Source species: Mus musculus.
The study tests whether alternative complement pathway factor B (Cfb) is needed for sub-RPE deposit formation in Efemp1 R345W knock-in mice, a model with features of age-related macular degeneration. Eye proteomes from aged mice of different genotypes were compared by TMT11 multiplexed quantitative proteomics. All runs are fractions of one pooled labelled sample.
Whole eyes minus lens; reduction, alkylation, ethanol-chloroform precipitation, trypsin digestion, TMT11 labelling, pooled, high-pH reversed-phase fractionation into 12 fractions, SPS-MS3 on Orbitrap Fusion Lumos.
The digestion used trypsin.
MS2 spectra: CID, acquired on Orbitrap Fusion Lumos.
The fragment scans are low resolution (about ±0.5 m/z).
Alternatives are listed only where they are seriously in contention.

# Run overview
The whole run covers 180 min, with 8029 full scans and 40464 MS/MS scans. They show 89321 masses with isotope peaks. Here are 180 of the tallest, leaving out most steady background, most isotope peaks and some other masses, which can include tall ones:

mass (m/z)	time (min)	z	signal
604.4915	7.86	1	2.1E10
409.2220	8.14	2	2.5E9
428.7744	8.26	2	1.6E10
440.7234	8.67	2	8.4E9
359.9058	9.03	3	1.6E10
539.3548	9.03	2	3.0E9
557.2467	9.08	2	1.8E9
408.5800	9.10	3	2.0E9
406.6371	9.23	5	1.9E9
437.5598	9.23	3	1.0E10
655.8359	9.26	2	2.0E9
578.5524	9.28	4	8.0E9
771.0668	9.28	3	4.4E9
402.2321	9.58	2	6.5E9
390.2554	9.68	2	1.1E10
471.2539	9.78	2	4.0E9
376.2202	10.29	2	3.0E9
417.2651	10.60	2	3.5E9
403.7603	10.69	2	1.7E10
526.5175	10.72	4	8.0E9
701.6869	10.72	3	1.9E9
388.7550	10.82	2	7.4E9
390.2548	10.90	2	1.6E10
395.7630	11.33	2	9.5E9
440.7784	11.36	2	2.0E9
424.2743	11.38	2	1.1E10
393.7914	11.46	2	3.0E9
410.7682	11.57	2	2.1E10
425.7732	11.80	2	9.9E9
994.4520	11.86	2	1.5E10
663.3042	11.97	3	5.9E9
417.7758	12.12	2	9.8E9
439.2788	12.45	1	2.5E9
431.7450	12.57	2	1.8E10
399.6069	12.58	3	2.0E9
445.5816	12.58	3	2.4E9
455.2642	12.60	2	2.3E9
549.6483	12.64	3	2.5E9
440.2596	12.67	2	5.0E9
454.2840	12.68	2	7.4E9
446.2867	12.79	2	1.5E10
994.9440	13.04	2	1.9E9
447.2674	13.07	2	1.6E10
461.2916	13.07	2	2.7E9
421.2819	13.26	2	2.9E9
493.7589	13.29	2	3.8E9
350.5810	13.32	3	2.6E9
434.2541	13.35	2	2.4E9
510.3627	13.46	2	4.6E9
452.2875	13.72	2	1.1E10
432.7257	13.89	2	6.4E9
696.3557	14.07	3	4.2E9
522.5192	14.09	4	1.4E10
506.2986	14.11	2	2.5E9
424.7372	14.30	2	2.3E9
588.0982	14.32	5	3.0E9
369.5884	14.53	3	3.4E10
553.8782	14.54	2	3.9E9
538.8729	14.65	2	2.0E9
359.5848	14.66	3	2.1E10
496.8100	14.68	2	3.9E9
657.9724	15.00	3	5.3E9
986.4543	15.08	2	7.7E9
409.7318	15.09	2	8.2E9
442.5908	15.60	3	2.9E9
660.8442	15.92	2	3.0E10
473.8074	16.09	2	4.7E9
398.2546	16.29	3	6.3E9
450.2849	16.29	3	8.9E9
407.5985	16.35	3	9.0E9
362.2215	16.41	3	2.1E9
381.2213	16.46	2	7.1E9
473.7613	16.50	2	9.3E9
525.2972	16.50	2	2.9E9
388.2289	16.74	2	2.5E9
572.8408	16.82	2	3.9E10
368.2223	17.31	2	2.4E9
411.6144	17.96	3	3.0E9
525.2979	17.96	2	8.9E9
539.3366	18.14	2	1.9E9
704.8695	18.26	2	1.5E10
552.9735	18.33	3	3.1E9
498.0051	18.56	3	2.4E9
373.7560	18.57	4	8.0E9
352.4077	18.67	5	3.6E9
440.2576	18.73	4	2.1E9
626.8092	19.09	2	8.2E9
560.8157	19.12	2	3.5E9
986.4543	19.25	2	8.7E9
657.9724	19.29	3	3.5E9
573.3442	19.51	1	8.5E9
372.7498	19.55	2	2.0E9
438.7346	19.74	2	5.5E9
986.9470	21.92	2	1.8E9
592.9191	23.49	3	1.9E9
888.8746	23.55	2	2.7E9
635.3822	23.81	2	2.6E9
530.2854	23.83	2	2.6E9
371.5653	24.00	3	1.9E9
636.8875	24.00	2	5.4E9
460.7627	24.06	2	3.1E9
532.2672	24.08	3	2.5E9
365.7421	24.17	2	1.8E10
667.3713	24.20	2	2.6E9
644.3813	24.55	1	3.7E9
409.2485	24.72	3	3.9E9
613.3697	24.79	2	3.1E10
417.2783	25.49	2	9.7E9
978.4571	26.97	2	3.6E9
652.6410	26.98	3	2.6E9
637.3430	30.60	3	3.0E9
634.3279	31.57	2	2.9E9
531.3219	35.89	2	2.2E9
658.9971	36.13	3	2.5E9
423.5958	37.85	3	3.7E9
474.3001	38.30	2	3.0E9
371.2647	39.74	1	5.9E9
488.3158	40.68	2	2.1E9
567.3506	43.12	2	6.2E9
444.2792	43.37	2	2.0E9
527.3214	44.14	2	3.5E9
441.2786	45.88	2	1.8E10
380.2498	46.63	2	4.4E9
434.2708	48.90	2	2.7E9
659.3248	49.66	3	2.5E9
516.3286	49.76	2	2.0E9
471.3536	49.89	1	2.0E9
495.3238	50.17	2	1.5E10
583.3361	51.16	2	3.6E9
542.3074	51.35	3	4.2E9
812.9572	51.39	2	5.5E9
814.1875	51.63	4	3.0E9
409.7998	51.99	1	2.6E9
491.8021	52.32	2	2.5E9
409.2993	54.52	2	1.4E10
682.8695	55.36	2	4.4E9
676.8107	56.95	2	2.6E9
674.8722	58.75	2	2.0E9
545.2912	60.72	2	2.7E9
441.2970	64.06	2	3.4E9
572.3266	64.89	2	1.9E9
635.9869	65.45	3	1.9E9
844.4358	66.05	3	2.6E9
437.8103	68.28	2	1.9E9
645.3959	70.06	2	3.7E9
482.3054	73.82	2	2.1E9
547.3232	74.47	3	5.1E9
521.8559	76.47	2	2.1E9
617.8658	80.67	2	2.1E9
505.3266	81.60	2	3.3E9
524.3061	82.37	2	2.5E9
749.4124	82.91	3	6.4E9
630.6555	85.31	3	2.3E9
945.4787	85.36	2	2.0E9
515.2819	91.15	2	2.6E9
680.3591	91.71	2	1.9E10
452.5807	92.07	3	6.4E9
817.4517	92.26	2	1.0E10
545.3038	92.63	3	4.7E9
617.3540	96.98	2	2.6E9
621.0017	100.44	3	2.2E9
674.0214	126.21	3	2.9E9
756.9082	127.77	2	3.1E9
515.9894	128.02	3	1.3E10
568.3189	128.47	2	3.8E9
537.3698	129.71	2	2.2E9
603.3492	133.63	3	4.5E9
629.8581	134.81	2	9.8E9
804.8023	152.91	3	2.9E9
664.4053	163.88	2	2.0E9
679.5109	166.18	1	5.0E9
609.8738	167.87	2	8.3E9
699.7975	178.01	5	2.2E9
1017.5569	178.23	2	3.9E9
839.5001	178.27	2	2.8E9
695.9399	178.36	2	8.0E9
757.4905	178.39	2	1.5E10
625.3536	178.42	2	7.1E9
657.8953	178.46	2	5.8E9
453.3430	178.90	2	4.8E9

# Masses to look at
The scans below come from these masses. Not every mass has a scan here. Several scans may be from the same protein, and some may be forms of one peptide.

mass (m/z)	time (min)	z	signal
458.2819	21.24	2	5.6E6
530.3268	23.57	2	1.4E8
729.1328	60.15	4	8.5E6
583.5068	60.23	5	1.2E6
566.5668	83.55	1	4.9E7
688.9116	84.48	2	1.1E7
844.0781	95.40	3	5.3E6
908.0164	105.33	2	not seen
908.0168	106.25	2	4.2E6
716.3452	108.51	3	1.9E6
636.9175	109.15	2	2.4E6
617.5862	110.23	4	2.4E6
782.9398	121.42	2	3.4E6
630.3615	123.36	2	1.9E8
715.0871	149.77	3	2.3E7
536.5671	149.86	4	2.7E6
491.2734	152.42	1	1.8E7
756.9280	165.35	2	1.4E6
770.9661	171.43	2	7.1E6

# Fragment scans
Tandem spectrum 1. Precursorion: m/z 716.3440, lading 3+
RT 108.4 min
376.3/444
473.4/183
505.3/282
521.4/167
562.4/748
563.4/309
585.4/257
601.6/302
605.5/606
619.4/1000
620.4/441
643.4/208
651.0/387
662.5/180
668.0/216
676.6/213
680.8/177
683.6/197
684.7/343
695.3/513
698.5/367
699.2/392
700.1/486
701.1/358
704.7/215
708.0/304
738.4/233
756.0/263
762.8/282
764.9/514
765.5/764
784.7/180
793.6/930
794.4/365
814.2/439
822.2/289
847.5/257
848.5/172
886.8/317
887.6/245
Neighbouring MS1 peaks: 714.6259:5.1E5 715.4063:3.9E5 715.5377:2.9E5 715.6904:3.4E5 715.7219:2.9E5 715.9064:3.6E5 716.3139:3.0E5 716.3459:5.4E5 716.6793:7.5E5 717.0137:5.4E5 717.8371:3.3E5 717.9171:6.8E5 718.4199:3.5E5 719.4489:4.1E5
Match: (+229.16)-EDTYSDTC(+57.02)VDLGGEK(+229.16) (firm)
Source protein: Nuclear pore complex protein Nup133 (Nup133, Q8R0G9)
Peak identities:
y1 +K(+229.16)	376.3
y2 +E	505.3
y3 +G	562.4
y4 +G	619.4
y6 +DL	847.5
b4	738.4
b7^2 +SDT	521.4
b8^2 +C(+57.02)	601.6
b9^2 +V	651.0
b11^2 +DL	764.9
b12^2 +G	793.6
b13^2 +G	822.2
b14^2 +E	886.8
b11-18^2	756.0
y3 13C	563.4
y4 13C	620.4
y6 13C	848.5

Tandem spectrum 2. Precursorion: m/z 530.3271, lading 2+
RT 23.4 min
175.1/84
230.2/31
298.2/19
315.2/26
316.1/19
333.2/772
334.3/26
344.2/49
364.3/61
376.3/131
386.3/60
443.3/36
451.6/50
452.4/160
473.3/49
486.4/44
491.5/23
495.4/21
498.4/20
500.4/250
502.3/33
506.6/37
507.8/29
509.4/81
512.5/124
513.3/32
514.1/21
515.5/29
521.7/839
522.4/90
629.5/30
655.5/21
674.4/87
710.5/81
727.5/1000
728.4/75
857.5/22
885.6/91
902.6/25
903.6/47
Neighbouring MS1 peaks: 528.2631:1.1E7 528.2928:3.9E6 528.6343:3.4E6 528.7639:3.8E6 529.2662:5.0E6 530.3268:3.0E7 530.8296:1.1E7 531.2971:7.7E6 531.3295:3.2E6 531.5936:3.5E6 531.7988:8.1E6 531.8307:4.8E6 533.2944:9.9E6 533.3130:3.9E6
Match: (+229.16)-RLLDSAR (tentative); or (+229.16)-RIIDSAR (speculative)
The sequence fits with Ile and with Leu.
Source protein: Rootletin (Crocc, Q8CJ40) (or a close relative), if the peptide is right
Peak identities, taking the likeliest candidate:
y1 +R	175.1
y3 +SA	333.2
y6 +LLD	674.4
b1 +(+229.16)-R	386.3
b4 +LLD	727.5
b6 +SA	885.6
y3-18	315.2
b4-17	710.5
prec-18^2	521.7
b4 13C	728.4

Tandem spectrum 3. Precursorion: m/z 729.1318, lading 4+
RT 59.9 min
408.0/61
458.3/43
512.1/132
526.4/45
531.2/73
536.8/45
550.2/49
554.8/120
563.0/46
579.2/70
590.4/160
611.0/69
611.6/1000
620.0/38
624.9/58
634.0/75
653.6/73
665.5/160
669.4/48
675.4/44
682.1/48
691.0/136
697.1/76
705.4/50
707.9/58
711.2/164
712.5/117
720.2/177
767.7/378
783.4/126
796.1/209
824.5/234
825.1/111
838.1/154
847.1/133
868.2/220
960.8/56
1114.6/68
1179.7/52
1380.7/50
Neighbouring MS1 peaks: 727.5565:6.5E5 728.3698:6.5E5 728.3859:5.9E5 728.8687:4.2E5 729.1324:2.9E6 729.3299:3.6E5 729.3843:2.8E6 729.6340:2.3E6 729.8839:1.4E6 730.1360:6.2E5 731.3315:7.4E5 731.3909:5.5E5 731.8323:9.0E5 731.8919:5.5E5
Match: (+229.16)-GGGGPGGGGPGGGGASGGPSQPPGGGGPGIRK(+229.16) (good)
Source protein: Far upstream element-binding protein 2 (Khsrp, Q3U0V1)
Peak identities:
y10^2	563.0
y11^2 +P	611.6
y12^2 +Q	675.4
y14^2 +PS	767.7
y15^2 +G	796.1
y16^2 +G	824.5
y16^3	550.2
y17^2 +S	868.2
y17^3	579.2
y20^2 +GGA	960.8
y23^3 +PGG	711.2
b4	458.3
b7 +PGG	669.4
b9 +GG	783.4
b14^2	554.8
b15 +A	1179.7
b15^2	590.4
b16^2 +S	634.0
b18 +GG	1380.7
b18^2	691.0
b21^2 +PSQ	847.1
b16-18^2	624.9
b18-18^2	682.1
b21-18^2	838.1

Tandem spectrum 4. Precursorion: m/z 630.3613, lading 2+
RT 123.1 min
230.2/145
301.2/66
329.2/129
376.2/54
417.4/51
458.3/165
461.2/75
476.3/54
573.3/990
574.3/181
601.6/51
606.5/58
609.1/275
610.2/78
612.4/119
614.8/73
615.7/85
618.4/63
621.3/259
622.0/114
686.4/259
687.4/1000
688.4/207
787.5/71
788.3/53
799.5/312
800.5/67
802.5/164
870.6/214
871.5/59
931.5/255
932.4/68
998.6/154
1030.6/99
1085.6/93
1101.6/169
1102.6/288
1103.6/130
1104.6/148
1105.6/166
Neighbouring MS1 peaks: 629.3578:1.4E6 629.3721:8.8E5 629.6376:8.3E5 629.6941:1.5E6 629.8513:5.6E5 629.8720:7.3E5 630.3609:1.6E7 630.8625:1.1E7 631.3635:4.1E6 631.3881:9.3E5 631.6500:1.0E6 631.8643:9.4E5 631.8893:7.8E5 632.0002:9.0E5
Match: (+229.16)-VEDLLAQSR (firm)
Source protein: Rootletin (Crocc, Q8CJ40)
Peak identities:
y4	461.2
y5 +L	574.3
y6 +L	687.4
y7 +D	802.5
y8 +E	931.5
b1 +(+229.16)-V	329.2
b2 +E	458.3
b3 +D	573.3
b4 +L	686.4
b5 +L	799.5
b6 +A	870.6
b7 +Q	998.6
b8 +S	1085.6
a1	301.2
prec-18^2	621.3
y6 13C	688.4
b5 13C	800.5
b6 13C	871.5
y8 13C	932.4

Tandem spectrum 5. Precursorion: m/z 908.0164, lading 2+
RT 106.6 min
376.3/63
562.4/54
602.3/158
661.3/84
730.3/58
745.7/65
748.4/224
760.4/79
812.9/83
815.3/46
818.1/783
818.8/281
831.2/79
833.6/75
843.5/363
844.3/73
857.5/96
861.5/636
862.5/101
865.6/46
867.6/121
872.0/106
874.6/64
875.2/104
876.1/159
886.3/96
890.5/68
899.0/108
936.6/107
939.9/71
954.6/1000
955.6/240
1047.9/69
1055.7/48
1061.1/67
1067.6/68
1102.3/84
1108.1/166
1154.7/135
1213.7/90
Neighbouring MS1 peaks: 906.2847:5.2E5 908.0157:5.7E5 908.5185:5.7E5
Match: (+229.16)-SSASVSLPPGTPEK(+229.16) (firm)
Source protein: Rootletin (Crocc, Q8CJ40)
Peak identities:
y3 +PEK(+229.16)	602.3
y5 +GT	760.4
y6 +P	857.5
y7 +P	954.6
y8 +L	1067.6
y9 +S	1154.7
b4	562.4
b5 +V	661.3
b6 +S	748.4
b7 +L	861.5
b9 +PP	1055.7
b11 +GT	1213.7
y7-18	936.6
b6-18	730.3
b7-18	843.5
a7	833.6
prec-18^2	899.0
b7-18 13C	844.3
b7 13C	862.5
y7 13C	955.6

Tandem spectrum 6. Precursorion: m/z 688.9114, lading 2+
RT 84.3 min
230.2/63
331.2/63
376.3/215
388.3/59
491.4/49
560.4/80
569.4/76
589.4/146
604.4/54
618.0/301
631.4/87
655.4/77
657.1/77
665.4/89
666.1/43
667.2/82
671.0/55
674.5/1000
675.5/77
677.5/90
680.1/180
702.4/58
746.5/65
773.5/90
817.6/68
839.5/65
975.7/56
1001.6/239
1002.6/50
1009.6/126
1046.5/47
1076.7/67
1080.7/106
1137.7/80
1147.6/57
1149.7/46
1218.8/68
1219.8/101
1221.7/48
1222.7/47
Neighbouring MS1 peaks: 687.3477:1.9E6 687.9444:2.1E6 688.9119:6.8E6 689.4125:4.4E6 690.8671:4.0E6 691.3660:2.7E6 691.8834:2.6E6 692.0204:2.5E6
Match: (+229.16)-ATSAAAALDK(+229.16) (firm)
Source protein: Myosin-7B (Myh7b, A2AQP0)
Peak identities:
y1 +K(+229.16)	376.3
y2 +D	491.4
y3 +L	604.4
y4 +A	675.5
y5 +A	746.5
y6 +A	817.6
y8 +SA	975.7
y9 +T	1076.7
b4	560.4
b5 +A	631.4
b6 +A	702.4
b7 +A	773.5
b9 +LD	1001.6
a6	674.5
prec-18^2	680.1
b9 13C	1002.6

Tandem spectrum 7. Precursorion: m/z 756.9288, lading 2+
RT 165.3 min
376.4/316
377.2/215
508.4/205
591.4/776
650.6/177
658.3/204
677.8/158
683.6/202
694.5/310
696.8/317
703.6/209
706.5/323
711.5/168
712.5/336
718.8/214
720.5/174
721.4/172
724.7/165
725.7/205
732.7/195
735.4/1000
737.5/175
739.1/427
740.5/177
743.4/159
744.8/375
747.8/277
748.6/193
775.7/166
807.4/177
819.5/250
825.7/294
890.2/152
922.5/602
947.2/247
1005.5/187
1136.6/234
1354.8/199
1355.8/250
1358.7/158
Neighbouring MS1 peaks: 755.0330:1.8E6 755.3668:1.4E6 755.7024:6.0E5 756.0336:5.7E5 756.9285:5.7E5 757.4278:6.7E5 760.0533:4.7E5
Match: (+229.16)-FMSVLDTNK(+229.16) (firm)
Source protein: Protein S100-A3 (S100a3, P62818)
Peak identities:
y1 +K(+229.16)	376.4
y3 +TN	591.4
y4 +D	706.5
y5 +L	819.5
y8 +MSV	1136.6
b2 +(+229.16)-FM	508.4
b4 +SV	694.5
b5 +L	807.4
b6 +D	922.5
y7 or b7-18	1005.5
prec-18^2	747.8

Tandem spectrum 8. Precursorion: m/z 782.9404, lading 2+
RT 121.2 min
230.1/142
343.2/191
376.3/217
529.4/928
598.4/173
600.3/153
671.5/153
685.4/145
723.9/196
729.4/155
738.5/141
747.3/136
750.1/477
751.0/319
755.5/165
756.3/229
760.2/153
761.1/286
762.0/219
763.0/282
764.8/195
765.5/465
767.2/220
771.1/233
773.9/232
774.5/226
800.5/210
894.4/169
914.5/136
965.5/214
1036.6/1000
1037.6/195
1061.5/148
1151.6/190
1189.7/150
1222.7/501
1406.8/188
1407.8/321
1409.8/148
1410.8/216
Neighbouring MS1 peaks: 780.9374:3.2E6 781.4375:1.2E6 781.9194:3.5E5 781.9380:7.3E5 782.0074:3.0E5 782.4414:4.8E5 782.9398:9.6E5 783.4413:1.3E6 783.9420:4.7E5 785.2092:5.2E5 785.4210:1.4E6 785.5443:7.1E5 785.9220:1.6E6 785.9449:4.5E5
Match: (+229.16)-LADAAENFQK(+229.16) (firm)
Source protein: Isoform 3 of Voltage-dependent calcium channel subunit alpha-2/delta-2 (Cacna2d2, Q6PHS9-3) (or a close relative)
Peak identities:
y1 +K(+229.16)	376.3
y4 +NFQ	765.5
y5 +E	894.4
y6 +A	965.5
y7 +A	1036.6
y8 +D	1151.6
y9 +A	1222.7
b1 +(+229.16)-L	343.2
b3 +AD	529.4
b4 +A	600.3
b5 +A	671.5
b6 +E	800.5
b7 +N	914.5
b8 +F	1061.5
b9 +Q	1189.7
prec-18^2	773.9
y7 13C	1037.6

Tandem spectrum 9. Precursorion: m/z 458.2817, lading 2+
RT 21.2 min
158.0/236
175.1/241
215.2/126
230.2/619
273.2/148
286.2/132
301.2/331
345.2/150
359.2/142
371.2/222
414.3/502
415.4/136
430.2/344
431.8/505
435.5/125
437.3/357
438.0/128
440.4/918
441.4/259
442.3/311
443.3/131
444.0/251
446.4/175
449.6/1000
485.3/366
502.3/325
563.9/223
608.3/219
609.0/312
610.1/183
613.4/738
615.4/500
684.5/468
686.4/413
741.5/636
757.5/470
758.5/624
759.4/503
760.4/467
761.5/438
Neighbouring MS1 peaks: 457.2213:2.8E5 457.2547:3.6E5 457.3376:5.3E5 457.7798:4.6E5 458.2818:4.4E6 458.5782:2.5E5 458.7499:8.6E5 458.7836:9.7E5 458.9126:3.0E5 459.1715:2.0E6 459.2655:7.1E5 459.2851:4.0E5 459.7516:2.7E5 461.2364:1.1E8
Match: (+229.16)-ALAQAGR (good)
Source protein: MAP kinase-interacting serine/threonine-protein kinase 1 (Mknk1, O08605)
Peak identities:
y1 +R	175.1
y5	502.3
y6 +L	615.4
b1 +(+229.16)-A	301.2
b2 +L	414.3
b3 +A	485.3
b4 +Q	613.4
b5 +A	684.5
b6 +G	741.5
y1-17	158.0
y2-17	215.2
y3-17	286.2
a1	273.2
prec-18^2	449.6
b2 13C	415.4

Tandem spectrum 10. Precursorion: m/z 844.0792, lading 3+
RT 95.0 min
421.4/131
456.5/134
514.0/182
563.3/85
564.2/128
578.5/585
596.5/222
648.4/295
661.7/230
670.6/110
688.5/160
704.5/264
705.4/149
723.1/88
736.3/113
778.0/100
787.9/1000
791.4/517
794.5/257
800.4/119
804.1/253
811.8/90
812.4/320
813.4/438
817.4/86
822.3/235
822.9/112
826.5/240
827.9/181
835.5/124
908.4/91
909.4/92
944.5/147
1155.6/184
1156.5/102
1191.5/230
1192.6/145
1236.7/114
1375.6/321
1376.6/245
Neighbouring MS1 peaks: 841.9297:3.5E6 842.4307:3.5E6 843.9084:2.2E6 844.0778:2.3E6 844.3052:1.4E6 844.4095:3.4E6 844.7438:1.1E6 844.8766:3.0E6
Match: (+229.16)-VYVLHANEPSPGEGDSNC(+57.02)VTR (good)
Source protein: Ceruloplasmin (Cp, Q61147)
Peak identities:
y6	736.3
y8 +GD	908.4
y11 +PGE	1191.5
y11^2	596.5
y13 +PS	1375.6
y13^2	688.5
b4	704.5
b5^2 +H	421.4
b7^2 +AN	514.0
b8 +E	1155.6
b8^2	578.5
b10^2 +PS	670.6
b13^2 +PGE	811.8
a3	563.3
b4 13C	705.4
b8 13C	1156.5
y11 13C	1192.6
y13 13C	1376.6

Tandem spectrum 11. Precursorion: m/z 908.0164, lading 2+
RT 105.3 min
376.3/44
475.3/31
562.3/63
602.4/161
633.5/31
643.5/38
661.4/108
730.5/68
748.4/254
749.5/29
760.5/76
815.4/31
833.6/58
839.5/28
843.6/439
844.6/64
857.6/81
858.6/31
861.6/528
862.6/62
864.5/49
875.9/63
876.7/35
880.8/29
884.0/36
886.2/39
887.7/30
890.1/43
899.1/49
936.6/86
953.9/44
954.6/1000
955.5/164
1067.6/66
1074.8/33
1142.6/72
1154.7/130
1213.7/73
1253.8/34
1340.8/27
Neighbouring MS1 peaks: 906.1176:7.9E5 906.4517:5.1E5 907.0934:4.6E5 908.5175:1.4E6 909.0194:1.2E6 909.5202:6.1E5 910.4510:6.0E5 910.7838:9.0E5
The same precursor as scan 5. Recurring here: that scan's b7, b11, y3, y5, y6, y7, y8 and y9.
Match: (+229.16)-SSASVSLPPGTPEK(+229.16) (firm)
Source protein: Rootletin (Crocc, Q8CJ40)
Peak identities:
y3 +PEK(+229.16)	602.4
y5 +GT	760.5
y6 +P	857.6
y7 +P	954.6
y8 +L	1067.6
y9 +S	1154.7
y10 +V	1253.8
y11 +S	1340.8
b3 +(+229.16)-SSA	475.3
b4 +S	562.3
b5 +V	661.4
b6 +S	748.4
b7 +L	861.6
b11	1213.7
y6-18	839.5
y7-18	936.6
b5-18	643.5
b6-18	730.5
b7-18	843.6
a5	633.5
a7	833.6
prec-18^2	899.1
b6 13C	749.5
b7-18 13C	844.6
y6 13C	858.6
b7 13C	862.6
y7 13C	955.5

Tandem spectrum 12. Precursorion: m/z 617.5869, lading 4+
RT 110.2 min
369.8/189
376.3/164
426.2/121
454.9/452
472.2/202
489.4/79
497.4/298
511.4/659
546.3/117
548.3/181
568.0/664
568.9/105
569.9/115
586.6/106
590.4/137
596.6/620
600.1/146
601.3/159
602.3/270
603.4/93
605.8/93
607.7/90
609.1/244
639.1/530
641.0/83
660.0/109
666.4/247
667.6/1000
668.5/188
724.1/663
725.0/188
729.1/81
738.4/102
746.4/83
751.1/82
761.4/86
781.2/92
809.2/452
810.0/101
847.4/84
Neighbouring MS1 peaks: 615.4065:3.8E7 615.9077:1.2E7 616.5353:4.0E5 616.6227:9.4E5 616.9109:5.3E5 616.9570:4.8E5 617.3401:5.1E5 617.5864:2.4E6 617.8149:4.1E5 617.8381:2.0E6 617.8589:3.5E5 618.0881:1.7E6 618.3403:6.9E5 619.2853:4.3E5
Match: RAEDEHLGILGPPIHANVGDK(+229.16) (firm)
Source protein: Ceruloplasmin (Cp, Q61147)
Peak identities:
y1 +K(+229.16)	376.3
y3 +GD	548.3
y5 +NV	761.4
y10^2	639.1
y11^2 +G	667.6
y12^2 +L	724.1
y14^2 +GI	809.2
b4	472.2
b5 +E	601.3
b6 +H	738.4
b6^2	369.8
b8^2 +LG	454.9
b9^2 +I	511.4
b10^2 +L	568.0
b11^2 +G	596.6

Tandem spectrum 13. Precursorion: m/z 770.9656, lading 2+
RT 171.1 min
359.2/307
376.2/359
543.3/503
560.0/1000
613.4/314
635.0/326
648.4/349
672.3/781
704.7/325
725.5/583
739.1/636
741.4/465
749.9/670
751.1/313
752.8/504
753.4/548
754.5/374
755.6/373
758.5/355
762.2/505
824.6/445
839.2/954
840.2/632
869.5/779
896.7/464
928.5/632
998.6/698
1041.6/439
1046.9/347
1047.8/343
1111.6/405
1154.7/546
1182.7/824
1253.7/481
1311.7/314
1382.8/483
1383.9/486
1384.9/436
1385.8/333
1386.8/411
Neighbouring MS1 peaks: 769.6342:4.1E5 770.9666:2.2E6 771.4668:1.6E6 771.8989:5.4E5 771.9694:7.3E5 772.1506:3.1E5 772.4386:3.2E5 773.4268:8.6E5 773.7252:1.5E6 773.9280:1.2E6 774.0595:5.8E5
Match: (+229.16)-EALEQQILVLR (firm)
Source protein: Rootletin (Crocc, Q8CJ40)
Peak identities:
y5	613.4
y6 +Q	741.4
y7 +Q	869.5
y8 +E	998.6
y9 +L	1111.6
y10 +A	1182.7
b1 +(+229.16)-E	359.2
b3 +AL	543.3
b4 +E	672.3
b6 +QQ	928.5
b7 +I	1041.6
b8 +L	1154.7
b9 +V	1253.7
prec-18^2	762.2

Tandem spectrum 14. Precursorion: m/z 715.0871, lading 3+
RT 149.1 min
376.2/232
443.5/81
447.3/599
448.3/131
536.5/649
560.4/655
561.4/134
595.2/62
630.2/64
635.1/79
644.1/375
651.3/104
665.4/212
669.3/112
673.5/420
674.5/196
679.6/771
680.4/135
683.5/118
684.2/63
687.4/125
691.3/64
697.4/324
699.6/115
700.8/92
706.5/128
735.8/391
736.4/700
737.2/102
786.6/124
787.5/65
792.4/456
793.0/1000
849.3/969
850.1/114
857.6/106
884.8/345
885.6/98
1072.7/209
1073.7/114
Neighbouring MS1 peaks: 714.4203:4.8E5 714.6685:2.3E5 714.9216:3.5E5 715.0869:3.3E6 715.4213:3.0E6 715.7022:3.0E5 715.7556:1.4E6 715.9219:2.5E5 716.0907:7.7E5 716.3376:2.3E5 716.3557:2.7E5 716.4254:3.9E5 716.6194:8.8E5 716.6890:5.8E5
Match: (+229.16)-REQLEADSQALLLAK(+229.16) (firm)
Source protein: Rootletin (Crocc, Q8CJ40)
Peak identities:
y1 +K(+229.16)	376.2
y2 +A	447.3
y3 +L	560.4
y4 +L	673.5
y5 +L	786.6
y6 +A	857.6
y8 +SQ	1072.7
y10^2 +AD	630.2
b5^2	443.5
b7^2 +AD	536.5
b9^2 +SQ	644.1
b10^2 +A	679.6
b11^2 +L	735.8
b12^2 +L	792.4
b13^2 +L	849.3
b14^2 +A	884.8
b9-18^2	635.1
y2 13C	448.3
y3 13C	561.4
y4 13C	674.5
y5 13C	787.5
y8 13C	1073.7

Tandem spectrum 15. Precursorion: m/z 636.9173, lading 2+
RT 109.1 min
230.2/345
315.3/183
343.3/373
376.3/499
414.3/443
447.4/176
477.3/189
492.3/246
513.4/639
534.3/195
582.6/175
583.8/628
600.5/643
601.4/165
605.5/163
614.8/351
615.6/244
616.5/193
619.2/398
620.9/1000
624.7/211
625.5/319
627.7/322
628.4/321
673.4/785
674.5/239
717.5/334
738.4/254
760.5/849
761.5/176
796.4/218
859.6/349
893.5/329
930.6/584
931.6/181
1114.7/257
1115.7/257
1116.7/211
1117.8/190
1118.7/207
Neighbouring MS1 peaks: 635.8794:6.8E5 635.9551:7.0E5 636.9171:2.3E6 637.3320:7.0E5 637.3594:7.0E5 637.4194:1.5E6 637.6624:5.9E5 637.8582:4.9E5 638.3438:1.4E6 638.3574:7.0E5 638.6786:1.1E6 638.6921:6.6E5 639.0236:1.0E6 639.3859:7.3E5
Match: (+229.16)-IAVSPVTK(+229.16) (firm)
Source protein: Nuclear pore complex protein Nup133 (Nup133, Q8R0G9)
Peak identities:
y1 +K(+229.16)	376.3
y2 +T	477.3
y4 +PV	673.4
y5 +S	760.5
y6 +V	859.6
y7 +A	930.6
b1 +(+229.16)-I	343.3
b2 +A	414.3
b3 +V	513.4
b4 +S	600.5
b6 +PV	796.4
a1	315.3
prec-18^2	627.7
b4 13C	601.4
y4 13C	674.5
y5 13C	761.5
y7 13C	931.6

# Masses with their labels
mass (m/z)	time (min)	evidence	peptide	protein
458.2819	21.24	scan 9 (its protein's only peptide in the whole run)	(+229.16)-ALAQAGR	Mknk1 (rests on one peptide)
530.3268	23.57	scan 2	(+229.16)-RLLDSAR (uncertain)	Crocc (or a close relative), if the peptide is right
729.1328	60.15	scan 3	(+229.16)-GGGGPGGGGPGGGGASGGPSQPPGGGGPGIRK(+229.16)	Khsrp
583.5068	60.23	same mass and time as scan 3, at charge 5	(+229.16)-GGGGPGGGGPGGGGASGGPSQPPGGGGPGIRK(+229.16)	Khsrp
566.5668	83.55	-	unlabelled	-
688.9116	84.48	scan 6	(+229.16)-ATSAAAALDK(+229.16)	Myh7b
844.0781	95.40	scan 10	(+229.16)-VYVLHANEPSPGEGDSNC(+57.02)VTR	Cp
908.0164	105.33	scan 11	(+229.16)-SSASVSLPPGTPEK(+229.16)	Crocc
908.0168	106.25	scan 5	(+229.16)-SSASVSLPPGTPEK(+229.16)	Crocc
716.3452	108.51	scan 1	(+229.16)-EDTYSDTC(+57.02)VDLGGEK(+229.16)	Nup133
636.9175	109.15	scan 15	(+229.16)-IAVSPVTK(+229.16)	Nup133
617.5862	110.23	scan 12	RAEDEHLGILGPPIHANVGDK(+229.16)	Cp
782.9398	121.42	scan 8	(+229.16)-LADAAENFQK(+229.16)	Cacna2d2 (or a close relative)
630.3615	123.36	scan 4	(+229.16)-VEDLLAQSR	Crocc
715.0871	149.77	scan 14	(+229.16)-REQLEADSQALLLAK(+229.16)	Crocc
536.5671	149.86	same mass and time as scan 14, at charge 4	(+229.16)-REQLEADSQALLLAK(+229.16)	Crocc
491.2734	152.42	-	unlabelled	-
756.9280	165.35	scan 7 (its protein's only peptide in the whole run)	(+229.16)-FMSVLDTNK(+229.16)	S100a3 (rests on one peptide)
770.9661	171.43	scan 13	(+229.16)-EALEQQILVLR	Crocc

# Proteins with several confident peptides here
- Scans 1 and 15: 2 peptides of Nuclear pore complex protein Nup133 (Nup133, Q8R0G9). These scans cover residues 127-134 and 192-206 of its 1155 residues.
- Scans 4, 5, 11, 13 and 14: 4 peptides of Rootletin (Crocc, Q8CJ40). These scans cover residues 95-103, 817-827, 928-942 and 1996-2009 of its 2009 residues. Scan 2 may belong here too.
- Scans 10 and 12: 2 peptides of Ceruloplasmin (Cp, Q61147). These scans cover residues 156-176 and 794-814 of its 1061 residues.